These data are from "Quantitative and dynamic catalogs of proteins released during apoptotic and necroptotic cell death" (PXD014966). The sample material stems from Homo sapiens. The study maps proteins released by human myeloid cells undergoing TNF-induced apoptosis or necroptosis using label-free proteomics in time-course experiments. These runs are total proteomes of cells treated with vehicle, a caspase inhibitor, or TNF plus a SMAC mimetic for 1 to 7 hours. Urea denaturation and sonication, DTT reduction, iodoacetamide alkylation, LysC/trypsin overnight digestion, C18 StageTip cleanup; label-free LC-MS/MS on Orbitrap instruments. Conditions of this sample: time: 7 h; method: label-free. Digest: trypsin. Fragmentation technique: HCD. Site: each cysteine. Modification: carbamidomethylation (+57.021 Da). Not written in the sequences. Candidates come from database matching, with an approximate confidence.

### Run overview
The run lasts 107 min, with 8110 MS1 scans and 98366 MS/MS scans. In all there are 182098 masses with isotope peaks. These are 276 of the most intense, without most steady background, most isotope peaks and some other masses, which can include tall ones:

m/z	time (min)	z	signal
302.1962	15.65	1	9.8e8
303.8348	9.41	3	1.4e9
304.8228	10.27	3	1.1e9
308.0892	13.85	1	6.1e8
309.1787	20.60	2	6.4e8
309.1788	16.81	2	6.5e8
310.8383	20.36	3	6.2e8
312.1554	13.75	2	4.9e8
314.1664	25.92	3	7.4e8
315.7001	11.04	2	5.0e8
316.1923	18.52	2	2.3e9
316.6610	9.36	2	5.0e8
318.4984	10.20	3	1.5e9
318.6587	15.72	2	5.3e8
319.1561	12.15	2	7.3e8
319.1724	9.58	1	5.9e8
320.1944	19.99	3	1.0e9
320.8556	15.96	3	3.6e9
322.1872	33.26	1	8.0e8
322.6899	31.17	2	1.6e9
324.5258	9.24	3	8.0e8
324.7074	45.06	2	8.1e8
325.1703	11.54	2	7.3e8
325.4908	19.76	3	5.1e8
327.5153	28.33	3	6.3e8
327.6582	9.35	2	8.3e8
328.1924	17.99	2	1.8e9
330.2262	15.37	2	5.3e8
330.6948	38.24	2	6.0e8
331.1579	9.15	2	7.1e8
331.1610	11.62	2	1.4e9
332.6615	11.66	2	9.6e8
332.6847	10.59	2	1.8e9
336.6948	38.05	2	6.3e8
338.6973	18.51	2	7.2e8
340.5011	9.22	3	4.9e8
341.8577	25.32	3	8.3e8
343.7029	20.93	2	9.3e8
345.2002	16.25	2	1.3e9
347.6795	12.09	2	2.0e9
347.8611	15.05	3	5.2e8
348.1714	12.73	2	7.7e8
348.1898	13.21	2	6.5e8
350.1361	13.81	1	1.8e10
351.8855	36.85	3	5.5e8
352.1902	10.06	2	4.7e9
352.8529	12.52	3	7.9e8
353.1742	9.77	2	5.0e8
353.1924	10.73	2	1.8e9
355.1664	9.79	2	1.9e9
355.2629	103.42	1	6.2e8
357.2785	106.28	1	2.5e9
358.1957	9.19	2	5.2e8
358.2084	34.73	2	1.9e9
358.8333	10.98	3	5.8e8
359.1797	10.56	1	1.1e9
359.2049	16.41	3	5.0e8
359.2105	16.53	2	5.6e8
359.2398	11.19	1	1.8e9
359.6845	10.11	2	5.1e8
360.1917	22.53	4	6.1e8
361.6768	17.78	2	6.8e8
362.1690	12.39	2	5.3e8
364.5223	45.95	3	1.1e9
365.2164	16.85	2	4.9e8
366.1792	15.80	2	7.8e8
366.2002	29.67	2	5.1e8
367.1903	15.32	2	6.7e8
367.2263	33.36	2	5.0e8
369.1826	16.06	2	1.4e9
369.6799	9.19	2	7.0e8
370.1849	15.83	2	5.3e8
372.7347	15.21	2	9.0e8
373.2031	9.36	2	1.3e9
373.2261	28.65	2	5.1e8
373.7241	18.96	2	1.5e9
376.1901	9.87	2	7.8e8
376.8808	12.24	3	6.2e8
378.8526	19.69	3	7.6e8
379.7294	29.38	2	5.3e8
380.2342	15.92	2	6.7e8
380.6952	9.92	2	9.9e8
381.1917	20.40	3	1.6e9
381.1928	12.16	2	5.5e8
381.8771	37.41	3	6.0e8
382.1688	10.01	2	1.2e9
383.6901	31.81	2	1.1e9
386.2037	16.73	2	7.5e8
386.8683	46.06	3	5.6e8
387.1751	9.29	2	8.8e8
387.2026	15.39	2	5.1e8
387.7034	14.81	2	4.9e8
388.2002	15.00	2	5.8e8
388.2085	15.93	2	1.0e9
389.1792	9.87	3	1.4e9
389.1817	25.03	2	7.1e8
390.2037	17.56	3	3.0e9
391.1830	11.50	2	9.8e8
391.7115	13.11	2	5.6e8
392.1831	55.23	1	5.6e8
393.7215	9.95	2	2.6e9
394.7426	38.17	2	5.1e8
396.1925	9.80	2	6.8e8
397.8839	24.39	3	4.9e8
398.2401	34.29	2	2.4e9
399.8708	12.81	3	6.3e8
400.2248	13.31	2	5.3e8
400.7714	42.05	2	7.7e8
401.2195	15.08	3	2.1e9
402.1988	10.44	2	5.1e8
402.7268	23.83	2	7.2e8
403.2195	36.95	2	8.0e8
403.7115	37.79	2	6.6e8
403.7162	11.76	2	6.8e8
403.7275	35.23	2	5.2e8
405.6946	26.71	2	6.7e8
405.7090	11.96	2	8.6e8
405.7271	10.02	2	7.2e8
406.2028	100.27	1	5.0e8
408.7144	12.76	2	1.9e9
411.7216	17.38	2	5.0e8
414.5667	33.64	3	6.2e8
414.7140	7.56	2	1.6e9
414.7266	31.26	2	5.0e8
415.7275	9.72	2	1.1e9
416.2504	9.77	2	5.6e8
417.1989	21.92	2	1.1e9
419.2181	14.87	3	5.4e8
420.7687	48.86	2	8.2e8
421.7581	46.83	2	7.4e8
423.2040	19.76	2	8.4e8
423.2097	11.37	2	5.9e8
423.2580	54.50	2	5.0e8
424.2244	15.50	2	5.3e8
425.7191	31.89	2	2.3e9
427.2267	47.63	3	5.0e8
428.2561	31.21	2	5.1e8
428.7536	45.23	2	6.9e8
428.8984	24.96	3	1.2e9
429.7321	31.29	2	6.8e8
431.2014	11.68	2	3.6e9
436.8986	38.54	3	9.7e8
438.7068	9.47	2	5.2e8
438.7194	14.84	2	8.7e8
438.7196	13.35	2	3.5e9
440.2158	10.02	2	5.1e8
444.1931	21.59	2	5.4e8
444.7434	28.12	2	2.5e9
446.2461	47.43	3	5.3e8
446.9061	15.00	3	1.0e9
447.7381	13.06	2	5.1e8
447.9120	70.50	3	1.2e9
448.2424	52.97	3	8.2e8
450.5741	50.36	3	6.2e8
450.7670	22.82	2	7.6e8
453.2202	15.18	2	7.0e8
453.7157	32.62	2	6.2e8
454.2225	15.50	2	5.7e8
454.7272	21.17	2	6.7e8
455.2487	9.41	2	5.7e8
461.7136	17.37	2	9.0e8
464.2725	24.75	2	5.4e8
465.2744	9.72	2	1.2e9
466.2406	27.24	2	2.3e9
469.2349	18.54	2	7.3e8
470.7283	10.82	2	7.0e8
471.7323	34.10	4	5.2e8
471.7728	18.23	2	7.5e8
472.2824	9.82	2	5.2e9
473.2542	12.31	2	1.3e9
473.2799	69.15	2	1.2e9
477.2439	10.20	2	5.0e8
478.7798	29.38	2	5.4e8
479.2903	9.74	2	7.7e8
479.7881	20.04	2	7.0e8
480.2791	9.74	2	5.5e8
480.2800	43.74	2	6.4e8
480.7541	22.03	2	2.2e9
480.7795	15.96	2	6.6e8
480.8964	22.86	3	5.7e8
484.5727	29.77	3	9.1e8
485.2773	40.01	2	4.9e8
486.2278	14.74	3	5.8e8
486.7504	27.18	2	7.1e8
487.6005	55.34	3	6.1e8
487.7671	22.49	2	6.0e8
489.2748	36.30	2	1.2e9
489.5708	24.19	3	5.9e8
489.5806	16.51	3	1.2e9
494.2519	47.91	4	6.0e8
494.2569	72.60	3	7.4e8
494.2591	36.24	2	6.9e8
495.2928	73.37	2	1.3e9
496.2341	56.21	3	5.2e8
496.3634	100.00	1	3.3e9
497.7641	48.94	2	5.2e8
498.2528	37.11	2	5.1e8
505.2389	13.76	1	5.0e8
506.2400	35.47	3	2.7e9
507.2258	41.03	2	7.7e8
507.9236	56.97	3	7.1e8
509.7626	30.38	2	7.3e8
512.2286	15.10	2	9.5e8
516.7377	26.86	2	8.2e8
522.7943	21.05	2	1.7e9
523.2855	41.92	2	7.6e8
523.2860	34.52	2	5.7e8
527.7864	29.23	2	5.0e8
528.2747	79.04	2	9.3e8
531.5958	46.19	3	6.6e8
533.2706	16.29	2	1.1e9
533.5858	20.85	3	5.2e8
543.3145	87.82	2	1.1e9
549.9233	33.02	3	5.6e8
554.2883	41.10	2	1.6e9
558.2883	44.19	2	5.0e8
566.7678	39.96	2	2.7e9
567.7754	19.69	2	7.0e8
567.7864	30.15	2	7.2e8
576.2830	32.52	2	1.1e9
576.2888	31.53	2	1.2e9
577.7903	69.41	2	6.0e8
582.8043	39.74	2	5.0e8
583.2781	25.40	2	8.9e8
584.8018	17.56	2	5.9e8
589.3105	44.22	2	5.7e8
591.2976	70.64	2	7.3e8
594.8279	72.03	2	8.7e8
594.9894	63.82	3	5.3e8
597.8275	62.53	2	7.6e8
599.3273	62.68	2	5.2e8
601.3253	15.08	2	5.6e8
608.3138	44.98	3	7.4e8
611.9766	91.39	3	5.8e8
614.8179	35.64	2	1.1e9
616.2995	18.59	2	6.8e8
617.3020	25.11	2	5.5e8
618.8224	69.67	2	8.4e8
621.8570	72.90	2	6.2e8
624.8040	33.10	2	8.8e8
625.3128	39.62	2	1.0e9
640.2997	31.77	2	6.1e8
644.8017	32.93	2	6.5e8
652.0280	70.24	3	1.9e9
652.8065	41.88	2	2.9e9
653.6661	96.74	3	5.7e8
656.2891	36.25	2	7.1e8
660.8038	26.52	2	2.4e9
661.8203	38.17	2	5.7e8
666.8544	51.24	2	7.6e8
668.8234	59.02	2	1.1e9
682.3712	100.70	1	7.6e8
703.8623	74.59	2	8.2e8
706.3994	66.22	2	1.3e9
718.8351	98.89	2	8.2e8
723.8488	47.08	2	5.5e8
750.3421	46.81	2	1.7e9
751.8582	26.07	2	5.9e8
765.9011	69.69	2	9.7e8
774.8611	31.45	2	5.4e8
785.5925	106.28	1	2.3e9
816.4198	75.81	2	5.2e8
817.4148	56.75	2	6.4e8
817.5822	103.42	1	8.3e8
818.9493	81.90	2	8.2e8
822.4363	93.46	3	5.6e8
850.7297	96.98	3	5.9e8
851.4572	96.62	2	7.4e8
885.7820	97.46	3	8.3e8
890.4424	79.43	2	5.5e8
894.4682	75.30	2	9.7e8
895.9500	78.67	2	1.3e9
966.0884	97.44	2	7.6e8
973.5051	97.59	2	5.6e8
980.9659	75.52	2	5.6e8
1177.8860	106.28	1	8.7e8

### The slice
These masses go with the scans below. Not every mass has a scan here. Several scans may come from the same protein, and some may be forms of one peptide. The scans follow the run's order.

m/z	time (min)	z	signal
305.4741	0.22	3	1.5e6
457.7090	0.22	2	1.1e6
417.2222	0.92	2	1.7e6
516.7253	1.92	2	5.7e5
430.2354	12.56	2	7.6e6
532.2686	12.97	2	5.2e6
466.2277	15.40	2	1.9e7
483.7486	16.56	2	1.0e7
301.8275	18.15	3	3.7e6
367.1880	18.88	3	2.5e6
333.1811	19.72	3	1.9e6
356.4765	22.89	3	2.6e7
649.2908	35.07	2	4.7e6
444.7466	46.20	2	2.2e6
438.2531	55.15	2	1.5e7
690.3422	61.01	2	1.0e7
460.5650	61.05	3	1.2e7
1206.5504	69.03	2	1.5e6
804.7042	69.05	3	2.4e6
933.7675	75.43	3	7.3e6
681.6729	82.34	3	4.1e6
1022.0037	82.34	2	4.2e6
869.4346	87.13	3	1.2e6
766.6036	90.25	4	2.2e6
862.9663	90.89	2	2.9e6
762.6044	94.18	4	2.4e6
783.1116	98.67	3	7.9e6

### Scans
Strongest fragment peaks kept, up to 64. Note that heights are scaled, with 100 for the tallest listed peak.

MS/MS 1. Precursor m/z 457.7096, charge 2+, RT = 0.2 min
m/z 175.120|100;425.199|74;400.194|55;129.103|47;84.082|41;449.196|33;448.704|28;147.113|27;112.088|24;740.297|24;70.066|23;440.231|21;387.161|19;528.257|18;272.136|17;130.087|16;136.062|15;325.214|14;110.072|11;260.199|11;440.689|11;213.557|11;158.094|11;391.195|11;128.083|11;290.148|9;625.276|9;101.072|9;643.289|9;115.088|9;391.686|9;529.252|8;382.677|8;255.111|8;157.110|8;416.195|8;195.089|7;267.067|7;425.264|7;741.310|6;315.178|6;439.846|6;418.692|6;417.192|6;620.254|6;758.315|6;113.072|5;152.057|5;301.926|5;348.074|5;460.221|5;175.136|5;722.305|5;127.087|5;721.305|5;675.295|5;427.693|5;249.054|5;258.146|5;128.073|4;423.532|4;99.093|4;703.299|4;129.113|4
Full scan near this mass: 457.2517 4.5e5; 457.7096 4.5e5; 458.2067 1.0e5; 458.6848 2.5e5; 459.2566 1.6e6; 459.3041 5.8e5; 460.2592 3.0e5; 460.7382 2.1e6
Putative peptide: DRDHTDR
Confidence: 0.99
Other contenders: none
Source protein: PHD finger protein 3 (PHF3, Q92576)
Peak labels:
- immonium H, 110.072
- immonium R-NH3, 112.088
- immonium R, 129.113
- y(1)-H2O, 157.110
- y(1)-NH3, 158.094
- y(1), 175.120
- b(2)-NH3, 255.111
- b(2), 272.136
- y(2), 290.148
- b(3), 387.161
- y(3), 391.195
- y(6)-NH3++, 391.686
- y(6)++, 400.194
- p-H2O++, 448.704
- p-NH3++, 449.196
- y(4), 528.257
- b(5), 625.276
- y(5), 643.289
- b(6), 740.297

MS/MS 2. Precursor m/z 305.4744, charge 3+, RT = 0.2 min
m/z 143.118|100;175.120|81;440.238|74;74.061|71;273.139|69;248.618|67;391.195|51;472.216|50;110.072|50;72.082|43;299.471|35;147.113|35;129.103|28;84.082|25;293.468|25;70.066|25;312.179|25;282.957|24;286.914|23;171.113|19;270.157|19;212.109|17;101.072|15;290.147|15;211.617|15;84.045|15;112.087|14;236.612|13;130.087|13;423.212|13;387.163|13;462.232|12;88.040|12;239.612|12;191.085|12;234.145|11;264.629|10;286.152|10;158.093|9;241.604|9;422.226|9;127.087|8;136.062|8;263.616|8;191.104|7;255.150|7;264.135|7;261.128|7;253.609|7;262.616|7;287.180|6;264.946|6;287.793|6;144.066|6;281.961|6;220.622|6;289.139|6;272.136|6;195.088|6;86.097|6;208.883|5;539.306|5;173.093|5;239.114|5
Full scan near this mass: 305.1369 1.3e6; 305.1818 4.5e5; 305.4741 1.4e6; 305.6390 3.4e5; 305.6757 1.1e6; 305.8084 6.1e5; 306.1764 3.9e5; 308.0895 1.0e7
Same neutral mass as scan 1, at another charge and at about the same time. The peaks in common include that scan's b(2), b(3), y(1), y(2) and y(3).
Putative peptide: DRDHTDR
Confidence: 0.99
Other contenders: none
Source protein: PHD finger protein 3 (PHF3, Q92576)
Peak labels:
- immonium T, 74.061
- a(1), 88.040
- immonium H, 110.072
- immonium R-NH3, 112.087
- y(1)-NH3, 158.093
- y(1), 175.120
- b(4)-H2O++, 253.609
- b(4)++, 262.616
- y(4)++, 264.629
- b(2), 272.136
- y(2), 290.147
- p-H2O+++, 299.471
- b(3), 387.163
- y(3), 391.195

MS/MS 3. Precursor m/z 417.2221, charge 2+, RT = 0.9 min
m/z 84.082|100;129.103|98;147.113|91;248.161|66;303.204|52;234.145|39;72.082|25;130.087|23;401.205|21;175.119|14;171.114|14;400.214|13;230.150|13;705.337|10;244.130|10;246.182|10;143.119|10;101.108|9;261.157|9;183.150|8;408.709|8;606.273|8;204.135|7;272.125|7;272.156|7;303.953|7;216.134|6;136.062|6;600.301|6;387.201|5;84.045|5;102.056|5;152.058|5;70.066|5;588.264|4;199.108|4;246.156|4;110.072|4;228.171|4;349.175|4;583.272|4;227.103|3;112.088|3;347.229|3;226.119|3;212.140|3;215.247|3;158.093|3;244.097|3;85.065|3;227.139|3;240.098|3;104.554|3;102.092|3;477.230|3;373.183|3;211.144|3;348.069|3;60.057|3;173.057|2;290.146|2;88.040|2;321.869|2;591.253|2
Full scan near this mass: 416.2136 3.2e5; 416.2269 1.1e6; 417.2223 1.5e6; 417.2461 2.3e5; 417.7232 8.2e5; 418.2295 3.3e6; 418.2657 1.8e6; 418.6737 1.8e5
Putative peptide: KVEQDSK
Confidence: 0.99
Other contenders: none
Source protein: PHD finger protein 3 (PHF3, Q92576)
Peak labels:
- immonium V, 72.082
- immonium E-H2O, 84.045
- immonium K-NH3, 84.082
- immonium D, 88.040
- a(1), 101.108
- immonium E, 102.056
- y(1)-H2O, 129.103
- y(1)-NH3, 130.087
- y(1), 147.113
- b(2)-NH3, 211.144
- y(2)-H2O, 216.134
- b(2), 228.171
- y(2), 234.145
- y(3), 349.175
- p-NH3++, 408.709
- y(4), 477.230
- b(5)-NH3, 583.272
- y(5)-H2O, 588.264
- b(5), 600.301
- y(5), 606.273
- y(6), 705.337

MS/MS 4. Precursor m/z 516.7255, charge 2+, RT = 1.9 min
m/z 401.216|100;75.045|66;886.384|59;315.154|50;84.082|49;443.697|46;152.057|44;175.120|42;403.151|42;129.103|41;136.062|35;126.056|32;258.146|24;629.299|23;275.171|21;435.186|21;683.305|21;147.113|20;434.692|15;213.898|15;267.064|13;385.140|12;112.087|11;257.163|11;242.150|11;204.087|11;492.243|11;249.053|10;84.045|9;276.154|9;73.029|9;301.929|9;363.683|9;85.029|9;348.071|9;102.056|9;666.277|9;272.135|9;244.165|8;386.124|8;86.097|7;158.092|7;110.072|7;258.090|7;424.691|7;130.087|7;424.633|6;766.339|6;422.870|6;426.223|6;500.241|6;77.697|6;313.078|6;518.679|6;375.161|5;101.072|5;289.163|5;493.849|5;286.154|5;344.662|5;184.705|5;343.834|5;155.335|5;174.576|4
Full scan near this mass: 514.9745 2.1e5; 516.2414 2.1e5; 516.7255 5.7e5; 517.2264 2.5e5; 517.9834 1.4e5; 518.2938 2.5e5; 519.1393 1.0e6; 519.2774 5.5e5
Putative peptide: none found

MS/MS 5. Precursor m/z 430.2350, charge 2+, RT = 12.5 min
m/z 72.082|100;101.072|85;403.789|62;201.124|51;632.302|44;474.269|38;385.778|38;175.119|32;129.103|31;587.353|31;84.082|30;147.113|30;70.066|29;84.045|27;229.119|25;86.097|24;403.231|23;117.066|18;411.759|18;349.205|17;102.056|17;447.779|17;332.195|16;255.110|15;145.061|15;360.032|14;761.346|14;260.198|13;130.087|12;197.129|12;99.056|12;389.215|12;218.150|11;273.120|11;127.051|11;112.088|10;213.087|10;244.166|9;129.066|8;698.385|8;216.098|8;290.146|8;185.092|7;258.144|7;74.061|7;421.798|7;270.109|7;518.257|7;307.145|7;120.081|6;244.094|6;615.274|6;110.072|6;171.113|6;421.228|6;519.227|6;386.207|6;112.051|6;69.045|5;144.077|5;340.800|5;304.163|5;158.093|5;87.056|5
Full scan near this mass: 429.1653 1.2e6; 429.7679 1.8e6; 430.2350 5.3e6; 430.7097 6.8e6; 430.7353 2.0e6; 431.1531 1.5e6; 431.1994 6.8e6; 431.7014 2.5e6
Putative peptide: GSQLAAGQK
Confidence: 0.99
Other contenders: none
Source protein: Antigen peptide transporter 2 (TAP2, Q03519)
Peak labels:
- immonium Q-NH3, 84.045
- immonium K-NH3, 84.082
- immonium L/I, 86.097
- immonium Q, 101.072
- a(2), 117.066
- b(2)-H2O, 127.051
- y(1)-H2O, 129.103
- y(1)-NH3, 130.087
- b(2), 145.061
- y(1), 147.113
- b(3)-H2O, 255.110
- y(2)-NH3, 258.144
- b(3), 273.120
- y(3), 332.195
- b(4), 386.207
- y(4), 403.231
- p-H2O++, 421.228
- y(5), 474.269
- y(6), 587.353
- y(7)-NH3, 698.385

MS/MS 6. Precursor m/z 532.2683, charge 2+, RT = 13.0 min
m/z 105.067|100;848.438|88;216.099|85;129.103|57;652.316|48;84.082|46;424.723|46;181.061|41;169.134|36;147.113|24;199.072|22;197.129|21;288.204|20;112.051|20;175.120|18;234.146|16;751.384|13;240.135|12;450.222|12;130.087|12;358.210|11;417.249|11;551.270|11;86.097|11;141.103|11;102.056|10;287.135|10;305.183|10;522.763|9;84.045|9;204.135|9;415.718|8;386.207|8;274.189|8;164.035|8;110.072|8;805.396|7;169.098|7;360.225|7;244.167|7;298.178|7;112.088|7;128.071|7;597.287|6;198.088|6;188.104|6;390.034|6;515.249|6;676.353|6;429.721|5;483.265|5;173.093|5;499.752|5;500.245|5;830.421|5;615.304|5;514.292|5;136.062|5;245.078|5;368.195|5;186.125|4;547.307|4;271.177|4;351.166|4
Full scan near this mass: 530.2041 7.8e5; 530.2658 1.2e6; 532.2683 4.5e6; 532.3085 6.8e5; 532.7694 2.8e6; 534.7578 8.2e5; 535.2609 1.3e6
Putative peptide: SQPVTTSESK
Confidence: 0.99
Other contenders: none
Source protein: PHD finger protein 3 (PHF3, Q92576)
Peak labels:
- immonium E-H2O, 84.045
- immonium K-NH3, 84.082
- immonium E, 102.056
- y(1)-H2O, 129.103
- y(1)-NH3, 130.087
- y(1), 147.113
- a(2), 188.104
- b(2)-H2O, 198.088
- b(2)-NH3, 199.072
- b(2), 216.099
- y(2), 234.146
- internal PVT, 298.178
- y(8)-H2O++, 415.718
- y(8)++, 424.723
- y(4), 450.222
- y(5), 551.270
- b(6)-NH3, 597.287
- internal PVTTSE, 615.304
- y(6), 652.316
- y(7), 751.384
- y(8)-H2O, 830.421
- y(8), 848.438

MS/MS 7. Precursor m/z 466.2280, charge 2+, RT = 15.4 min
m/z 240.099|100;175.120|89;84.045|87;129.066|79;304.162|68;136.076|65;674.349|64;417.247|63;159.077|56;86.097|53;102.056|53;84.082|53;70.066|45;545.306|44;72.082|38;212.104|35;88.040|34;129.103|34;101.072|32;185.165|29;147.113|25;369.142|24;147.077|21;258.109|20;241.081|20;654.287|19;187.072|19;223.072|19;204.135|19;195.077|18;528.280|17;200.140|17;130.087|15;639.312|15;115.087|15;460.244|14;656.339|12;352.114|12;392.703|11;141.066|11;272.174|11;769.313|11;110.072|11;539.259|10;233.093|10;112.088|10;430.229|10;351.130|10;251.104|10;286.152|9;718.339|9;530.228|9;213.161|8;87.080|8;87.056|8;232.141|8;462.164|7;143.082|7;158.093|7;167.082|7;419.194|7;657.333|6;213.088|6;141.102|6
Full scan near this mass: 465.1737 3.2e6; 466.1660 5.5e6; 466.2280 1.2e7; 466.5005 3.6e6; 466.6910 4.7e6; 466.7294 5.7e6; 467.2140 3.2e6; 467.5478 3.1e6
Putative peptide: EQEQLER
Confidence: 0.98
Other contenders: none
Source protein: Protein HGH1 homolog (HGH1, Q9BTY7) (or a close relative)
Peak labels:
- immonium E-H2O, 84.045
- immonium L/I, 86.097
- immonium Q, 101.072
- a(1), 102.056
- immonium R-NH3, 112.088
- y(1)-NH3, 158.093
- y(1), 175.120
- b(2)-H2O, 240.099
- b(2)-NH3, 241.081
- b(2), 258.109
- y(2)-H2O, 286.152
- y(2), 304.162
- b(3)-H2O, 369.142
- y(6)-H2O++, 392.703
- y(3), 417.247
- y(4)-NH3, 528.280
- y(4), 545.306
- y(5)-H2O, 656.339
- y(5), 674.349

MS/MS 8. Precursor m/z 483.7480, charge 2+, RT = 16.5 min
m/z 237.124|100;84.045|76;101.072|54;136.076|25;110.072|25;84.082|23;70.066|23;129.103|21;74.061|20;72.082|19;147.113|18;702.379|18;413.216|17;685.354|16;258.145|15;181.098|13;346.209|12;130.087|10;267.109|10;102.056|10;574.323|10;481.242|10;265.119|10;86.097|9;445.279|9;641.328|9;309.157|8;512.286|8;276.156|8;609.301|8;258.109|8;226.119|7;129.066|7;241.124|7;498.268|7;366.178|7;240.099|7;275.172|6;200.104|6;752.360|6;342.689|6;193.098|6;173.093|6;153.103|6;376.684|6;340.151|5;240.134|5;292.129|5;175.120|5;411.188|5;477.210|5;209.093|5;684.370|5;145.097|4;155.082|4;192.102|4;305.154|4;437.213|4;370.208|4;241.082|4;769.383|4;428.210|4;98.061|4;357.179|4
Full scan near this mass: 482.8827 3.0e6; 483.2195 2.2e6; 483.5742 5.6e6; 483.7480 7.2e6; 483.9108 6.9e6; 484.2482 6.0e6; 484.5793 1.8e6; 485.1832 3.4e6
Putative peptide: TYQEVAQK
Confidence: 0.99
Other contenders: none
Source protein: Adenosine deaminase 2 (ADA2, Q9NZK5)
Peak labels:
- immonium V, 72.082
- a(1), 74.061
- immonium E-H2O, 84.045
- immonium K-NH3, 84.082
- immonium Q, 101.072
- immonium E, 102.056
- y(1)-H2O, 129.103
- y(1)-NH3, 130.087
- immonium Y, 136.076
- y(1), 147.113
- a(2), 237.124
- y(2)-NH3, 258.145
- b(2), 265.119
- y(2), 275.172
- y(6)-H2O++, 342.689
- y(3), 346.209
- internal QEV, 357.179
- y(4), 445.279
- y(5), 574.323
- y(6)-H2O, 684.370
- y(6)-NH3, 685.354
- y(6), 702.379

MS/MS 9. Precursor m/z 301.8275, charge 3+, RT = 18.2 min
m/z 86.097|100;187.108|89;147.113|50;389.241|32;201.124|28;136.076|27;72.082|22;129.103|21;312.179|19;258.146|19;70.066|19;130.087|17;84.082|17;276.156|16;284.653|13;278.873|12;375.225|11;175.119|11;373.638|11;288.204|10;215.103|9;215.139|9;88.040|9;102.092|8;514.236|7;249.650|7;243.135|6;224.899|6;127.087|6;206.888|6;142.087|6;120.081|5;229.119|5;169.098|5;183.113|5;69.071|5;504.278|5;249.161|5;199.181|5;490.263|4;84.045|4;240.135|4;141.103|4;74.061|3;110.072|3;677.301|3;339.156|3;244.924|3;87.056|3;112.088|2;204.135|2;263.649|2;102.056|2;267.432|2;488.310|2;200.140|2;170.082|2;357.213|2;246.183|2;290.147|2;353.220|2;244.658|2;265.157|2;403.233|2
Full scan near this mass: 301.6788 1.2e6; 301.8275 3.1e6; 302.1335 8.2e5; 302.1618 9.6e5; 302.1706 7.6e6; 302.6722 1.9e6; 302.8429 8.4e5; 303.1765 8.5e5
Putative peptide: IIYSDHR
Confidence: 0.60
Other contenders: IEMPGEVK at M+1 (prob. 0.10); another sequence or form (prob. 0.30)
Different peptides fit this precursor.
Source protein: Adenosine deaminase 2 (ADA2, Q9NZK5), if the peptide is right
Peak labels (top candidate):
- immonium L/I, 86.097
- immonium D, 88.040
- immonium H, 110.072
- immonium R-NH3, 112.088
- immonium Y, 136.076
- y(1), 175.119
- a(2), 199.181
- y(2), 312.179
- y(5)++, 339.156
- y(4), 514.236
- y(5), 677.301

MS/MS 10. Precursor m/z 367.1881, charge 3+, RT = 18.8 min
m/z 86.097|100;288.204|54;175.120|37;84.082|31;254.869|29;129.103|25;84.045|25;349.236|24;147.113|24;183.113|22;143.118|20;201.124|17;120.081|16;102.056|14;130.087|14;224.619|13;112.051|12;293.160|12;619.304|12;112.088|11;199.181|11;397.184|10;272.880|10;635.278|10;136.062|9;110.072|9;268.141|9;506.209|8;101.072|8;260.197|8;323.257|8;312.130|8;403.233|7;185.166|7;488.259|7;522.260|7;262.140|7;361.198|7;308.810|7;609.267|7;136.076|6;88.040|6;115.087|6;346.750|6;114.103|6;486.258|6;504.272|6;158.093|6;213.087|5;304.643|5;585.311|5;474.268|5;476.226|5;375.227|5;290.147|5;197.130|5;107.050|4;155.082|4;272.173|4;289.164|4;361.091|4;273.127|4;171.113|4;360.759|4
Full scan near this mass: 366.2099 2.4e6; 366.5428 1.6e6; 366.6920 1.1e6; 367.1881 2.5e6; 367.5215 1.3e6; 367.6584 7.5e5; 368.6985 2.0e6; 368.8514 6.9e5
Putative peptide: QREPDADIR
Confidence: 0.99
Other contenders: none
Source protein: Protein HGH1 homolog (HGH1, Q9BTY7)
Peak labels:
- immonium E-H2O, 84.045
- immonium L/I, 86.097
- immonium D, 88.040
- a(1), 101.072
- immonium E, 102.056
- immonium R-NH3, 112.088
- y(1)-NH3, 158.093
- y(1), 175.120
- b(2)-NH3, 268.141
- y(2), 288.204
- b(5)-H2O++, 304.643
- b(3)-NH3, 397.184
- y(3), 403.233
- y(4), 474.268
- b(5)-NH3, 609.267

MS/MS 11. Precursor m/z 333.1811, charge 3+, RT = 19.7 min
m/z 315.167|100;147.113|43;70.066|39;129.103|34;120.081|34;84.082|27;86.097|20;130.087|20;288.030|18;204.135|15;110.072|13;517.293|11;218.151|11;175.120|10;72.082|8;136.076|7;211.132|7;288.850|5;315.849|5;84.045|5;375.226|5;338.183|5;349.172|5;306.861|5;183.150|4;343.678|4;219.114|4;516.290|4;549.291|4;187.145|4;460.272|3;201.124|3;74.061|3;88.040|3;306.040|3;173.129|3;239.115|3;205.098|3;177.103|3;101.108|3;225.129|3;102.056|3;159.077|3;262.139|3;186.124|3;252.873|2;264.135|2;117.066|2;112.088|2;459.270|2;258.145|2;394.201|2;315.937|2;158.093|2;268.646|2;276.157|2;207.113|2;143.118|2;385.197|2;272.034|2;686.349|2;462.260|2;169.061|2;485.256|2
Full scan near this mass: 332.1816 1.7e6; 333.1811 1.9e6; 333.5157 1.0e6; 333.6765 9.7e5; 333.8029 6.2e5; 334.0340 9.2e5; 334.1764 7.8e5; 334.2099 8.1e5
Putative peptide: PLTHSLSDK
Confidence: 0.99
Other contenders: none
Source protein: PHD finger protein 3 (PHF3, Q92576)
Peak labels:
- immonium P, 70.066
- y(1)++, 74.061
- immonium K-NH3, 84.082
- immonium L/I, 86.097
- immonium D, 88.040
- immonium K, 101.108
- immonium H, 110.072
- y(1)-H2O, 129.103
- y(1)-NH3, 130.087
- y(1), 147.113
- a(2), 183.150
- b(4)++, 225.129
- y(2), 262.139
- b(5)++, 268.646
- internal HSL, 338.183
- y(6)++, 343.678
- y(3), 349.172
- y(7)-H2O++, 385.197
- y(7)++, 394.201
- y(4), 462.260
- y(5), 549.291
- y(6), 686.349

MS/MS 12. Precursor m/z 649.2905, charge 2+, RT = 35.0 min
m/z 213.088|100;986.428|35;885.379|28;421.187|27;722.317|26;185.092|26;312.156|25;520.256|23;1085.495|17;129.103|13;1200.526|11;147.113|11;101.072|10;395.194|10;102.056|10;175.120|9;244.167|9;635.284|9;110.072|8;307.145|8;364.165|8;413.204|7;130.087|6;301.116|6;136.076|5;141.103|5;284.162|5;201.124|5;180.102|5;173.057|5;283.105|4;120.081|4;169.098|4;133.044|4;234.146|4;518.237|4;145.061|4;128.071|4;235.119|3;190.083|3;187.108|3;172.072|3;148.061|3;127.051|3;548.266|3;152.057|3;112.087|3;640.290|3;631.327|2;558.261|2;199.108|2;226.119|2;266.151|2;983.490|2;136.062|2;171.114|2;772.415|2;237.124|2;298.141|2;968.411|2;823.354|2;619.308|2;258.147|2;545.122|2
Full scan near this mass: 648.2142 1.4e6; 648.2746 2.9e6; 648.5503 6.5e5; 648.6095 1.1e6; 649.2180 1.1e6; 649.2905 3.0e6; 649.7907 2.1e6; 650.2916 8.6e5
Putative peptide: PDVTYSDVGGCK
Confidence: 0.99
Other contenders: none
Source protein: 26S proteasome regulatory subunit 7 (PSMC2, P35998)
Peak labels:
- y(1)-H2O, 129.103
- y(1)-NH3, 130.087
- immonium C(cam), 133.044
- immonium Y, 136.076
- y(1), 147.113
- a(2), 185.092
- internal VT, 201.124
- b(2), 213.088
- a(3), 284.162
- y(2), 307.145
- b(3), 312.156
- y(3), 364.165
- b(4)-H2O, 395.194
- b(4), 413.204
- y(4), 421.187
- y(5), 520.256
- b(5)-H2O, 558.261
- y(6), 635.284
- p-H2O++, 640.290
- y(7), 722.317
- y(8), 885.379
- y(9)-H2O, 968.411
- y(9), 986.428
- y(10), 1085.495
- y(11), 1200.526

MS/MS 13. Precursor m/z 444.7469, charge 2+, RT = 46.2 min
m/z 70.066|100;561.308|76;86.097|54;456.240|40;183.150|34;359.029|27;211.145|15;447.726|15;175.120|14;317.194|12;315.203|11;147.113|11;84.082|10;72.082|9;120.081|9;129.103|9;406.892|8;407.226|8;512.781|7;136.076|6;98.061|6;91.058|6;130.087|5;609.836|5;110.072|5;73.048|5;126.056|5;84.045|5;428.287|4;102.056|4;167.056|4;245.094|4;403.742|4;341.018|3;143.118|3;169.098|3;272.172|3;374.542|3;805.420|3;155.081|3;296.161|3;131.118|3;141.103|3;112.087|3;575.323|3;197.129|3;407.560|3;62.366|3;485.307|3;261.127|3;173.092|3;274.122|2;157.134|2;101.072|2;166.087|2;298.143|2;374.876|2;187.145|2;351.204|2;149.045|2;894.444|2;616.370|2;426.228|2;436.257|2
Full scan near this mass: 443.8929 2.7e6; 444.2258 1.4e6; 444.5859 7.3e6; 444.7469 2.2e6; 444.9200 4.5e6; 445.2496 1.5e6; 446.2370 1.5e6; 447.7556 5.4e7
Putative peptide: EALM[Oxidation]IPAK
Confidence: 0.98
Other contenders: none
Source protein: Adenosine deaminase 2 (ADA2, Q9NZK5)
Peak labels:
- immonium P, 70.066
- immonium E-H2O, 84.045
- immonium K-NH3, 84.082
- immonium L/I, 86.097
- a(1), 102.056
- y(1)-H2O, 129.103
- y(1)-NH3, 130.087
- y(1), 147.113
- a(2), 173.092
- b(3)-H2O, 296.161
- y(3), 315.203
- y(4), 428.287
- y(5), 575.323

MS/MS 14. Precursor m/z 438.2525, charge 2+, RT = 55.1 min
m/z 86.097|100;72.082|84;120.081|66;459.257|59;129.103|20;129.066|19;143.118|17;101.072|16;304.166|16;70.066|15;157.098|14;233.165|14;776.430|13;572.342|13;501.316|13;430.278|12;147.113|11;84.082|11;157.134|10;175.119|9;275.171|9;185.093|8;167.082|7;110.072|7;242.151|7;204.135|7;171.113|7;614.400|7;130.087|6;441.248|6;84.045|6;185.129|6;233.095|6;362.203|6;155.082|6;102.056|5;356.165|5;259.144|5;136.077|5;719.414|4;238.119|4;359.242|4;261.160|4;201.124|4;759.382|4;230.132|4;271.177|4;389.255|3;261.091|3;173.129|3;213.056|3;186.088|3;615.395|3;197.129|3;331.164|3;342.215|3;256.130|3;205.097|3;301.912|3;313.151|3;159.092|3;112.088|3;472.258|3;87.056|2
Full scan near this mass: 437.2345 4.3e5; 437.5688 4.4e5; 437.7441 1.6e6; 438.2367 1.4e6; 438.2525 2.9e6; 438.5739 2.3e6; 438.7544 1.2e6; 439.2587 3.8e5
Putative peptide: VGFLPSAGK
Confidence: 0.99
Other contenders: none
Source protein: Acylamino-acid-releasing enzyme (APEH, P13798)
Peak labels:
- immonium P, 70.066
- immonium V, 72.082
- immonium K-NH3, 84.082
- immonium L/I, 86.097
- internal AG-CO, 101.072
- immonium F, 120.081
- internal AG, 129.066
- a(2), 129.103
- y(1)-NH3, 130.087
- y(1), 147.113
- b(2), 157.098
- internal PS-H2O, 167.082
- internal PS, 185.093
- y(2), 204.135
- internal GF, 205.097
- y(5)++, 230.132
- internal FL-CO, 233.165
- internal PSA-H2O, 238.119
- internal PSA, 256.130
- internal FL, 261.160
- y(3), 275.171
- b(3), 304.166
- internal PSAG, 313.151
- y(4), 362.203
- y(5)-H2O, 441.248
- y(5), 459.257
- y(6), 572.342
- y(7), 719.414
- y(8), 776.430

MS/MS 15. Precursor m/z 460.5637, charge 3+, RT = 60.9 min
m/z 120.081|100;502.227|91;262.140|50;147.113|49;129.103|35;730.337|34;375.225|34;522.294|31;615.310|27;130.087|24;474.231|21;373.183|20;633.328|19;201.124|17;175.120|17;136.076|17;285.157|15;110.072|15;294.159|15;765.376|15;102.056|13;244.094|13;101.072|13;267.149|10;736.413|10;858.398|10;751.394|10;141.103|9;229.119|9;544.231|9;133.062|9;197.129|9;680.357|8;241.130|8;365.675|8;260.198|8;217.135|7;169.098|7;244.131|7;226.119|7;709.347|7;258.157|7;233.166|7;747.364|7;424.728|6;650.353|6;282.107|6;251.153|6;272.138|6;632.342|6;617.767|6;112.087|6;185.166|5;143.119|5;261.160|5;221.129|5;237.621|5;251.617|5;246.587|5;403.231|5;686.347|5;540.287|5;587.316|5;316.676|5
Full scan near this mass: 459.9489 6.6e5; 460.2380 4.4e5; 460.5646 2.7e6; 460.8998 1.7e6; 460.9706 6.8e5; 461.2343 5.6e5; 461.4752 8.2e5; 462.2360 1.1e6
Putative peptide: TRDELDQFLDK
Confidence: 0.99
Other contenders: none
Source protein: Ribosome biogenesis protein BOP1 (BOP1, Q14137)
Peak labels:
- immonium Q, 101.072
- immonium E, 102.056
- immonium R-NH3, 112.087
- immonium F, 120.081
- y(1)-H2O, 129.103
- y(1)-NH3, 130.087
- y(1), 147.113
- internal LD-CO, 201.124
- internal LD, 229.119
- internal FL-CO, 233.166
- b(2)-NH3, 241.130
- internal DQ, 244.094
- y(2)-H2O, 244.131
- b(4)++, 251.617
- b(2), 258.157
- internal FL, 261.160
- y(2), 262.140
- internal RD, 272.138
- y(5)-H2O++, 316.676
- b(6)++, 365.675
- b(3), 373.183
- y(3), 375.225
- a(4), 474.231
- b(4), 502.227
- y(4), 522.294
- a(5), 587.316
- b(5), 615.310
- y(5)-H2O, 632.342
- y(5)-NH3, 633.328
- y(5), 650.353
- b(6), 730.337
- y(6)-H2O, 747.364
- y(6), 765.376
- b(7), 858.398

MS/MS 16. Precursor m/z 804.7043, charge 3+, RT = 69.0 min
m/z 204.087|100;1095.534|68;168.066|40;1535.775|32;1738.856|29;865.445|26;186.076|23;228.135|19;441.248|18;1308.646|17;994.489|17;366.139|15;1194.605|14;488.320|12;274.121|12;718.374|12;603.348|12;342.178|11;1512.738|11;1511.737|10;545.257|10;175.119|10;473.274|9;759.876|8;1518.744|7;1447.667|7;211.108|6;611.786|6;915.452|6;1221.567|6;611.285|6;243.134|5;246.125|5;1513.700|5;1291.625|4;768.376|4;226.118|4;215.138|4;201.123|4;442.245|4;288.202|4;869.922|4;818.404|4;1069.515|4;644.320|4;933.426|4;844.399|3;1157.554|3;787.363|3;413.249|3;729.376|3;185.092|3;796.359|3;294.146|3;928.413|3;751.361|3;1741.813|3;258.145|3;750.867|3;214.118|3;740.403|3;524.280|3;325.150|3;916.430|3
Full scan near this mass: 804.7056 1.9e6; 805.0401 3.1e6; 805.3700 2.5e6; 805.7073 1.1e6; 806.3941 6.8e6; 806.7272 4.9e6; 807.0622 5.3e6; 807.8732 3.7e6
Putative peptide: VQNVTEFDDSLLR, glycosylated (about 876 Da of glycan, composition uncertain)
Confidence: 0.90
Other contenders: none
Source protein: Adenosine deaminase 2 (ADA2, Q9NZK5)
Peak labels:
- oxonium HexNAc-2H2O, 168.066
- y(1), 175.119
- oxonium HexNAc-H2O, 186.076
- internal VT, 201.123
- oxonium HexNAc, 204.087
- b(2)-NH3, 211.108
- internal NV, 214.118
- b(2), 228.135
- y(2), 288.202
- b(3)-NH3, 325.150
- b(3), 342.178
- oxonium HexHexNAc, 366.139
- a(4), 413.249
- b(4), 441.248
- y(4), 488.320
- b(5)-H2O, 524.280
- y(5), 603.348
- y(6), 718.374
- b(7), 818.404
- y(7), 865.445
- Y1++, 869.922
- b(8), 933.426
- y(8), 994.489
- y(9), 1095.534
- y(10), 1194.605
- y(11)-NH3, 1291.625
- y(11), 1308.646
- Y0, 1535.775
- Y1, 1738.856

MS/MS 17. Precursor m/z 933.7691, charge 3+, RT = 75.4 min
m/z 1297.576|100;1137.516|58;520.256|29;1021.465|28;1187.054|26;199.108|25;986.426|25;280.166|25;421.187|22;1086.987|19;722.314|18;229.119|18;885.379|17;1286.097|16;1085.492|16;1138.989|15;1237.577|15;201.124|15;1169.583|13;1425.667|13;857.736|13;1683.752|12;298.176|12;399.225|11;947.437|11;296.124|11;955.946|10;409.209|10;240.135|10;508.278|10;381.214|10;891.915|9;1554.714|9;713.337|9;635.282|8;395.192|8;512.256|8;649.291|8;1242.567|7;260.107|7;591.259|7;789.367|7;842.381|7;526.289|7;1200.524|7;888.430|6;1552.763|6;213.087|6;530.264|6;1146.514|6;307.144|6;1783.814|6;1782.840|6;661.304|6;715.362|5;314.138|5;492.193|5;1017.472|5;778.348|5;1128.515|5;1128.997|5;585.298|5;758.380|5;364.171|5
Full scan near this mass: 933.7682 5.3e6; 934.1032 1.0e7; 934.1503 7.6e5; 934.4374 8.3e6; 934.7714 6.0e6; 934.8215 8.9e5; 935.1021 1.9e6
Compared with scan 12, the neutral mass is about 1501.72 Da heavier. Shared peaks include that scan's y(4), y(5), y(6), y(7), y(8), y(9), y(10) and y(11).
Putative peptide: IDPTVTMMQVEEKPDVTYSDVGGCK
Confidence: 0.99
Other contenders: none
Source protein: 26S proteasome regulatory subunit 7 (PSMC2, P35998)
Peak labels:
- internal PT, 199.108
- a(2), 201.124
- internal DP, 213.087
- b(2), 229.119
- internal MQ, 260.107
- a(3), 298.176
- y(2), 307.144
- internal PTVT, 399.225
- b(4)-H2O, 409.209
- y(4), 421.187
- internal TMMQ, 492.193
- b(5)-H2O, 508.278
- y(5), 520.256
- b(5), 526.289
- internal PTVTM, 530.264
- y(6), 635.282
- y(12)++, 649.291
- internal PTVTMM, 661.304
- y(13)++, 713.337
- y(7), 722.314
- b(7), 758.380
- y(15)++, 842.381
- y(23)+++, 857.736
- y(8), 885.379
- y(16)++, 891.915
- y(17)-NH3++, 947.437
- y(17)++, 955.946
- y(9), 986.426
- b(9), 1017.472
- y(18)++, 1021.465
- y(10), 1085.492
- y(19)++, 1086.987
- y(20)-NH3++, 1128.997
- y(20)++, 1137.516
- y(21)++, 1187.054
- y(11), 1200.524
- y(22)++, 1237.577
- y(23)++, 1286.097
- y(12), 1297.576
- y(13), 1425.667
- y(14), 1554.714
- y(15), 1683.752
- y(16), 1782.840

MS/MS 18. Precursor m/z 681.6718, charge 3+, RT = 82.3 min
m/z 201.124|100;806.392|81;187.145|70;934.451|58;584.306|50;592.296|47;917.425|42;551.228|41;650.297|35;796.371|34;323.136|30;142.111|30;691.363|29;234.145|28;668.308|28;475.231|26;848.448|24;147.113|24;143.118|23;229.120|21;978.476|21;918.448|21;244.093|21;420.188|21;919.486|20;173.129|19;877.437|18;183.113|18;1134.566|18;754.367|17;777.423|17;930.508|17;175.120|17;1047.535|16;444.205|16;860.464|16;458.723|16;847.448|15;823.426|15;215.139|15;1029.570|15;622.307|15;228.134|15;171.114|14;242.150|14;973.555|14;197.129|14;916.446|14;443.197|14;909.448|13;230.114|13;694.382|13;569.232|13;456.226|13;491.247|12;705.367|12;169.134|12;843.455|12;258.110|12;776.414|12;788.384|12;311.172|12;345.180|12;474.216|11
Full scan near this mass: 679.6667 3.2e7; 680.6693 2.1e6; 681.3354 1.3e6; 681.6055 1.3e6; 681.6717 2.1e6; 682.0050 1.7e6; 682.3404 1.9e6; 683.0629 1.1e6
Putative peptide: EPNPMVQLSIQDVTQESK
Confidence: 0.99
Other contenders: none
Source protein: Extended synaptotagmin-1 (ESYT1, Q9BSJ8)
Peak labels:
- y(1), 147.113
- internal LS-CO, 173.129
- internal LS-H2O, 183.113
- internal LS, 201.124
- internal VQ, 228.134
- internal TQ, 230.114
- y(2), 234.145
- internal QL, 242.150
- internal QD, 244.093
- internal QE, 258.110
- b(3)-H2O, 323.136
- y(3)-H2O, 345.180
- b(4)-H2O, 420.188
- internal PMVQ, 456.226
- y(8)-H2O++, 458.723
- y(4)-NH3, 474.216
- y(4), 491.247
- b(5)-H2O, 551.228
- y(5), 592.296
- b(6)-H2O, 650.297
- b(6), 668.308
- y(6), 691.363
- y(7)-H2O, 788.384
- b(7), 796.371
- y(7), 806.392
- b(8), 909.448
- y(8)-H2O, 916.446
- y(8)-NH3, 917.425
- y(8), 934.451
- b(9)-H2O, 978.476
- y(9), 1047.535
- y(10), 1134.566

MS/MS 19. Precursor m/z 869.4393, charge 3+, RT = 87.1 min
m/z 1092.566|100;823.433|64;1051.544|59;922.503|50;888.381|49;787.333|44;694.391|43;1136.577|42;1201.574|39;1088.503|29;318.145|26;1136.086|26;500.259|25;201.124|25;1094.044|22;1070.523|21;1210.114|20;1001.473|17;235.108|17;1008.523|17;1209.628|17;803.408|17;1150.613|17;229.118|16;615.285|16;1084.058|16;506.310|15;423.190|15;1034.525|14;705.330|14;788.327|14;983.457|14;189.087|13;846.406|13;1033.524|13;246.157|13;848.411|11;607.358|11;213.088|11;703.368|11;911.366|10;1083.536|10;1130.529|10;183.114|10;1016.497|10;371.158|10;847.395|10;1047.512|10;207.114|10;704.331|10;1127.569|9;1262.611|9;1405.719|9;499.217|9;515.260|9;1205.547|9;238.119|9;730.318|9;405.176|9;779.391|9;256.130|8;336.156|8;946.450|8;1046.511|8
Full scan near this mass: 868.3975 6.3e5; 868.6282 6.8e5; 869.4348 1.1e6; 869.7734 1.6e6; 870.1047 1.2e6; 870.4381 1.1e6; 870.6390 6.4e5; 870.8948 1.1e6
Putative peptide: STFSPAPRPEMPGTVEVESTFLAR
Confidence: 0.99
Other contenders: none
Source protein: PHD finger protein 3 (PHF3, Q92576)
Peak labels:
- internal TV-H2O, 183.114
- b(2), 189.087
- internal TV, 201.124
- internal FS-CO, 207.114
- internal VE, 229.118
- internal FS, 235.108
- internal SPA-H2O, 238.119
- y(2), 246.157
- internal SPA, 256.130
- b(3)-H2O, 318.145
- b(3), 336.156
- b(4)-H2O, 405.176
- b(4), 423.190
- y(4), 506.310
- y(5), 607.358
- y(6), 694.391
- y(13)++, 703.368
- y(7), 823.433
- y(8), 922.503
- y(18)++, 1008.523
- y(9)-H2O, 1033.524
- y(9)-NH3, 1034.525
- y(9), 1051.544
- b(10), 1070.523
- y(20)-NH3++, 1084.058
- y(20)++, 1092.566
- y(21)-NH3++, 1127.569
- y(21)++, 1136.086
- y(10), 1150.613
- b(11), 1201.574
- y(22)++, 1209.628
- y(13), 1405.719

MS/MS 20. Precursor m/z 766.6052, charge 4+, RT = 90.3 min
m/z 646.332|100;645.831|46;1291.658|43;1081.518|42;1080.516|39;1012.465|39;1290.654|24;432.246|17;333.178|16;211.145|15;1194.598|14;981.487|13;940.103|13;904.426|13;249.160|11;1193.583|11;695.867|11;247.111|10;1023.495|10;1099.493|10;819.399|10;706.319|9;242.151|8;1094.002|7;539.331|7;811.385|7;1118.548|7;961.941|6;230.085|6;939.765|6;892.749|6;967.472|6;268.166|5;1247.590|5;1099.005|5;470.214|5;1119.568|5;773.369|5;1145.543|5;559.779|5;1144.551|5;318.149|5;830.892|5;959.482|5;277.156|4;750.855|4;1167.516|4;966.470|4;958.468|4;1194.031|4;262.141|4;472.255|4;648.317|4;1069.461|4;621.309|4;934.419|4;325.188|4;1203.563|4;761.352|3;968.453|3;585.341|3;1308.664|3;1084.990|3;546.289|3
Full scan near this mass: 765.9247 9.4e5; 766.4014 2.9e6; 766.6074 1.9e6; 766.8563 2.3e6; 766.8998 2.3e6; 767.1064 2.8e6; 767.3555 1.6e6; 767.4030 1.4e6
Putative peptide: VM[Oxidation]AAAQAAHADDFIQEMEHGIYTDVGEK
Confidence: 0.90
Other contenders: none
Source protein: Antigen peptide transporter 2 (TAP2, Q03519)
Peak labels:
- b(2), 247.111
- b(3), 318.149
- b(4)-CH4SO, 325.188
- y(3), 333.178
- y(4), 432.246
- y(10)++, 559.779
- y(6), 648.317
- b(14)-NH3++, 706.319
- y(7), 811.385
- y(26)+++, 939.765
- y(26)+++ isotope, 940.103
- y(9), 981.487
- y(10), 1118.548
- y(20)++, 1167.516
- y(21)-H2O++, 1194.031
- y(11), 1247.590
Probably co-isolated: AAVPLGGFLCNVADK/2 at m/z 766.40, with b(3) 242.151, y(2) 262.141, y(5) 546.289, y(7) 819.399, y(8) 966.470, y(9) 1023.495, y(10) 1080.516, y(12) 1290.654

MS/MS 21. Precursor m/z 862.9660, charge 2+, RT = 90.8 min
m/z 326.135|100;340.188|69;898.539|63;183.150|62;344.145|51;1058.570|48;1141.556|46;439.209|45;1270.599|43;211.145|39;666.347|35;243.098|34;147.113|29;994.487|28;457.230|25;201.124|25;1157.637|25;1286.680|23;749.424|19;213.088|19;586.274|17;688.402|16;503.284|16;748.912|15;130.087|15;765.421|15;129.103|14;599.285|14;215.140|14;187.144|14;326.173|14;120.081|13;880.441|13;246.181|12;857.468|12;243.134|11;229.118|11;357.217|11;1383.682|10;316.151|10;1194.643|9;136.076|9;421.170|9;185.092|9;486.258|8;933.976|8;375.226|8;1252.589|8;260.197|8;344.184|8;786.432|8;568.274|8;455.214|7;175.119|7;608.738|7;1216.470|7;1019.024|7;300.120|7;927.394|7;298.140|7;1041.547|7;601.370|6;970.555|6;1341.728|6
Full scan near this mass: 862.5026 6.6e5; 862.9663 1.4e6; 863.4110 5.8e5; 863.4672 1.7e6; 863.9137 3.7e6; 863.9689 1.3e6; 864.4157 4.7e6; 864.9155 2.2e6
Putative peptide: DIPIEVCPISNQVLK
Confidence: 0.99
Other contenders: none
Source protein: Adenosine deaminase 2 (ADA2, Q9NZK5)
Peak labels:
- y(1)-H2O, 129.103
- y(1)-NH3, 130.087
- y(1), 147.113
- a(2), 201.124
- b(2), 229.118
- y(2), 260.197
- b(3), 326.173
- internal PIE, 340.188
- internal PIEVC, 599.285
- y(5), 601.370
- y(6), 688.402
- y(13)++, 748.912
- y(8), 898.539
- y(9)-NH3, 1041.547
- y(9), 1058.570
- y(10), 1157.637
- y(11), 1286.680

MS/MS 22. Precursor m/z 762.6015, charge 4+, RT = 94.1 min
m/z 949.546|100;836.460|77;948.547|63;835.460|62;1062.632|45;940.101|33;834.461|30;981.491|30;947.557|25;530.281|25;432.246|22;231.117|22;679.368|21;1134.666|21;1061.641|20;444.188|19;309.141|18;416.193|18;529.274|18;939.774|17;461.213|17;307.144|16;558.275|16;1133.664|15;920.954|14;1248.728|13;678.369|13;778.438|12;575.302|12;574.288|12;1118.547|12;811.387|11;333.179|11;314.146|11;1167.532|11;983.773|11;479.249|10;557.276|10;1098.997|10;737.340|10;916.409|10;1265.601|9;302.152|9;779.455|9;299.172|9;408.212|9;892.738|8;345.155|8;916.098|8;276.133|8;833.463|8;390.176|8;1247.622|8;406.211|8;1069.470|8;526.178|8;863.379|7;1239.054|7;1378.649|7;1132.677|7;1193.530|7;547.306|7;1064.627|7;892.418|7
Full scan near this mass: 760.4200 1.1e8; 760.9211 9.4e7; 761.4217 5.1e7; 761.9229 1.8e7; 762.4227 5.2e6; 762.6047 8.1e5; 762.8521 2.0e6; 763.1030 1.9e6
Compared with scan 20, this peptide measures about 16.01 Da lighter. Recurring here: that scan's y(3), y(4), y(7), y(9), y(10), y(20)++ and y(26)+++.
Putative peptide: VMAAAQAAHADDFIQEMEHGIYTDVGEK
Confidence: 0.90
Other contenders: none
Source protein: Antigen peptide transporter 2 (TAP2, Q03519)
Peak labels:
- b(2), 231.117
- b(3), 302.152
- y(3), 333.179
- y(4), 432.246
- y(5)-H2O, 529.274
- y(7), 811.387
- y(24)+++, 892.418
- y(25)+++, 916.098
- y(26)+++, 939.774
- y(26)+++ isotope, 940.101
- y(9), 981.491
- y(19)++, 1098.997
- y(10), 1118.547
- y(20)++, 1167.532
- y(12), 1378.649

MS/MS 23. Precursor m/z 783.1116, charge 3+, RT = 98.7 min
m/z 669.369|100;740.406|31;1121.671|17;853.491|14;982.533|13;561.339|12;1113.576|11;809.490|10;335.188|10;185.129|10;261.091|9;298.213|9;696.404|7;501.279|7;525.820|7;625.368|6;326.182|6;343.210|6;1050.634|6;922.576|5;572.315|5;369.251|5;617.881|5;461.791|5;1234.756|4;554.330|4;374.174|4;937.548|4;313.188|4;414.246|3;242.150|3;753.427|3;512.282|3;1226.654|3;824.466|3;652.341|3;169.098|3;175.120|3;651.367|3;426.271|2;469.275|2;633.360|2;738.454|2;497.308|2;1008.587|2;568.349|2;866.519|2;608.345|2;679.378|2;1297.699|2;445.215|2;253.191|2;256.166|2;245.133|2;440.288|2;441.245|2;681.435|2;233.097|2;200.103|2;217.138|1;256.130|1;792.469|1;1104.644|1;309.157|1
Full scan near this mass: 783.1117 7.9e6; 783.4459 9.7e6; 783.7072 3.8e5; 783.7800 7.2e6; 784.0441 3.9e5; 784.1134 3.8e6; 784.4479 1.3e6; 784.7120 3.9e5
Putative peptide: ALLAGQAALLQALMELAPASAPAR
Confidence: 0.99
Other contenders: none
Source protein: Protein HGH1 homolog (HGH1, Q9BTY7)
Peak labels:
- internal AP, 169.098
- y(1), 175.120
- b(2), 185.129
- internal QA, 200.103
- internal LM-CO, 217.138
- internal ME-CO, 233.097
- internal LQ, 242.150
- internal LM, 245.133
- internal PAS, 256.130
- internal AAL, 256.166
- internal ME, 261.091
- b(3), 298.213
- internal LQA, 313.188
- y(3)-NH3, 326.182
- y(7)++, 335.188
- y(3), 343.210
- b(4), 369.251
- internal LME, 374.174
- y(4), 414.246
- b(5), 426.271
- internal ALME, 445.215
- y(5), 501.279
- b(6), 554.330
- y(6), 572.315
- b(7)-NH3, 608.345
- b(7), 625.368
- y(7)-NH3, 652.341
- y(7), 669.369
- b(8)-NH3, 679.378
- b(8), 696.404
- y(8), 740.406
- b(9)-NH3, 792.469
- b(9), 809.490
- y(9), 853.491
- b(10), 922.576
- y(10), 982.533
- b(11), 1050.634
- b(12)-NH3, 1104.644
- y(11), 1113.576
- b(12), 1121.671
- y(12), 1226.654
- b(13), 1234.756
- y(13), 1297.699

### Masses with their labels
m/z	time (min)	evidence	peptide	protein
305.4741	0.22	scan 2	DRDHTDR	PHF3
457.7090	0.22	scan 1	DRDHTDR	PHF3
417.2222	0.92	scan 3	KVEQDSK	PHF3
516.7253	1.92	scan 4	not assigned	-
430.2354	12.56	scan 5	GSQLAAGQK	TAP2
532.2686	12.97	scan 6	SQPVTTSESK	PHF3
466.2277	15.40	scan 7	EQEQLER	HGH1 (or a close relative)
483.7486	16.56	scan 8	TYQEVAQK	ADA2
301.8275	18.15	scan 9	IIYSDHR (uncertain)	ADA2, if the peptide is right
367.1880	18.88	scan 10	QREPDADIR	HGH1
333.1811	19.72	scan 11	PLTHSLSDK	PHF3
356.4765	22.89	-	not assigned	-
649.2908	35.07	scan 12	PDVTYSDVGGCK	PSMC2
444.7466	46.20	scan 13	EALM[Oxidation]IPAK	ADA2
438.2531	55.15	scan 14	VGFLPSAGK	APEH
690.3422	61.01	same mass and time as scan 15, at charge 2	TRDELDQFLDK	BOP1
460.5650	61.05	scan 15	TRDELDQFLDK	BOP1
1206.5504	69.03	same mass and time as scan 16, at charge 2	VQNVTEFDDSLLR with an N-glycan of about 876 Da, composition not settled	ADA2
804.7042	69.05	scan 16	VQNVTEFDDSLLR carrying about 876 Da of N-glycan of unsettled composition	ADA2
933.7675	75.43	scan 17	IDPTVTMMQVEEKPDVTYSDVGGCK	PSMC2
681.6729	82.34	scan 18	EPNPMVQLSIQDVTQESK	ESYT1
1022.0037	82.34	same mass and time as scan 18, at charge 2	EPNPMVQLSIQDVTQESK	ESYT1
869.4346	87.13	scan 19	STFSPAPRPEMPGTVEVESTFLAR	PHF3
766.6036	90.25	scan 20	VM[Oxidation]AAAQAAHADDFIQEMEHGIYTDVGEK	TAP2
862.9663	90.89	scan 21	DIPIEVCPISNQVLK	ADA2
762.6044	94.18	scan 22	VMAAAQAAHADDFIQEMEHGIYTDVGEK	TAP2
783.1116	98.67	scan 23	ALLAGQAALLQALMELAPASAPAR	HGH1

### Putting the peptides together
- Scans 1, 2, 3, 6, 11 and 19: 5 peptides of PHD finger protein 3 (PHF3, Q92576). These scans cover residues 317-323, 591-599, 1181-1204, 1659-1668 and 2028-2034 of its 2039 residues.
- Scans 5, 20 and 22: 2 peptides of Antigen peptide transporter 2 (TAP2, Q03519). These scans cover residues 576-612 of its 686 residues.
- Scans 7, 10 and 23: 3 peptides of Protein HGH1 homolog (HGH1, Q9BTY7). These scans cover residues 56-79, 278-286 and 370-376 of its 390 residues. 1 of the peptides could also come from a close relative.
- Scans 8, 13, 16 and 21: 4 peptides of Adenosine deaminase 2 (ADA2, Q9NZK5). These scans cover residues 172-184, 268-275, 339-346 and 402-416 of its 511 residues. Scan 9 may belong here too.
- Scans 12 and 17: 2 peptides of 26S proteasome regulatory subunit 7 (PSMC2, P35998). These scans cover residues 157-181 of its 433 residues.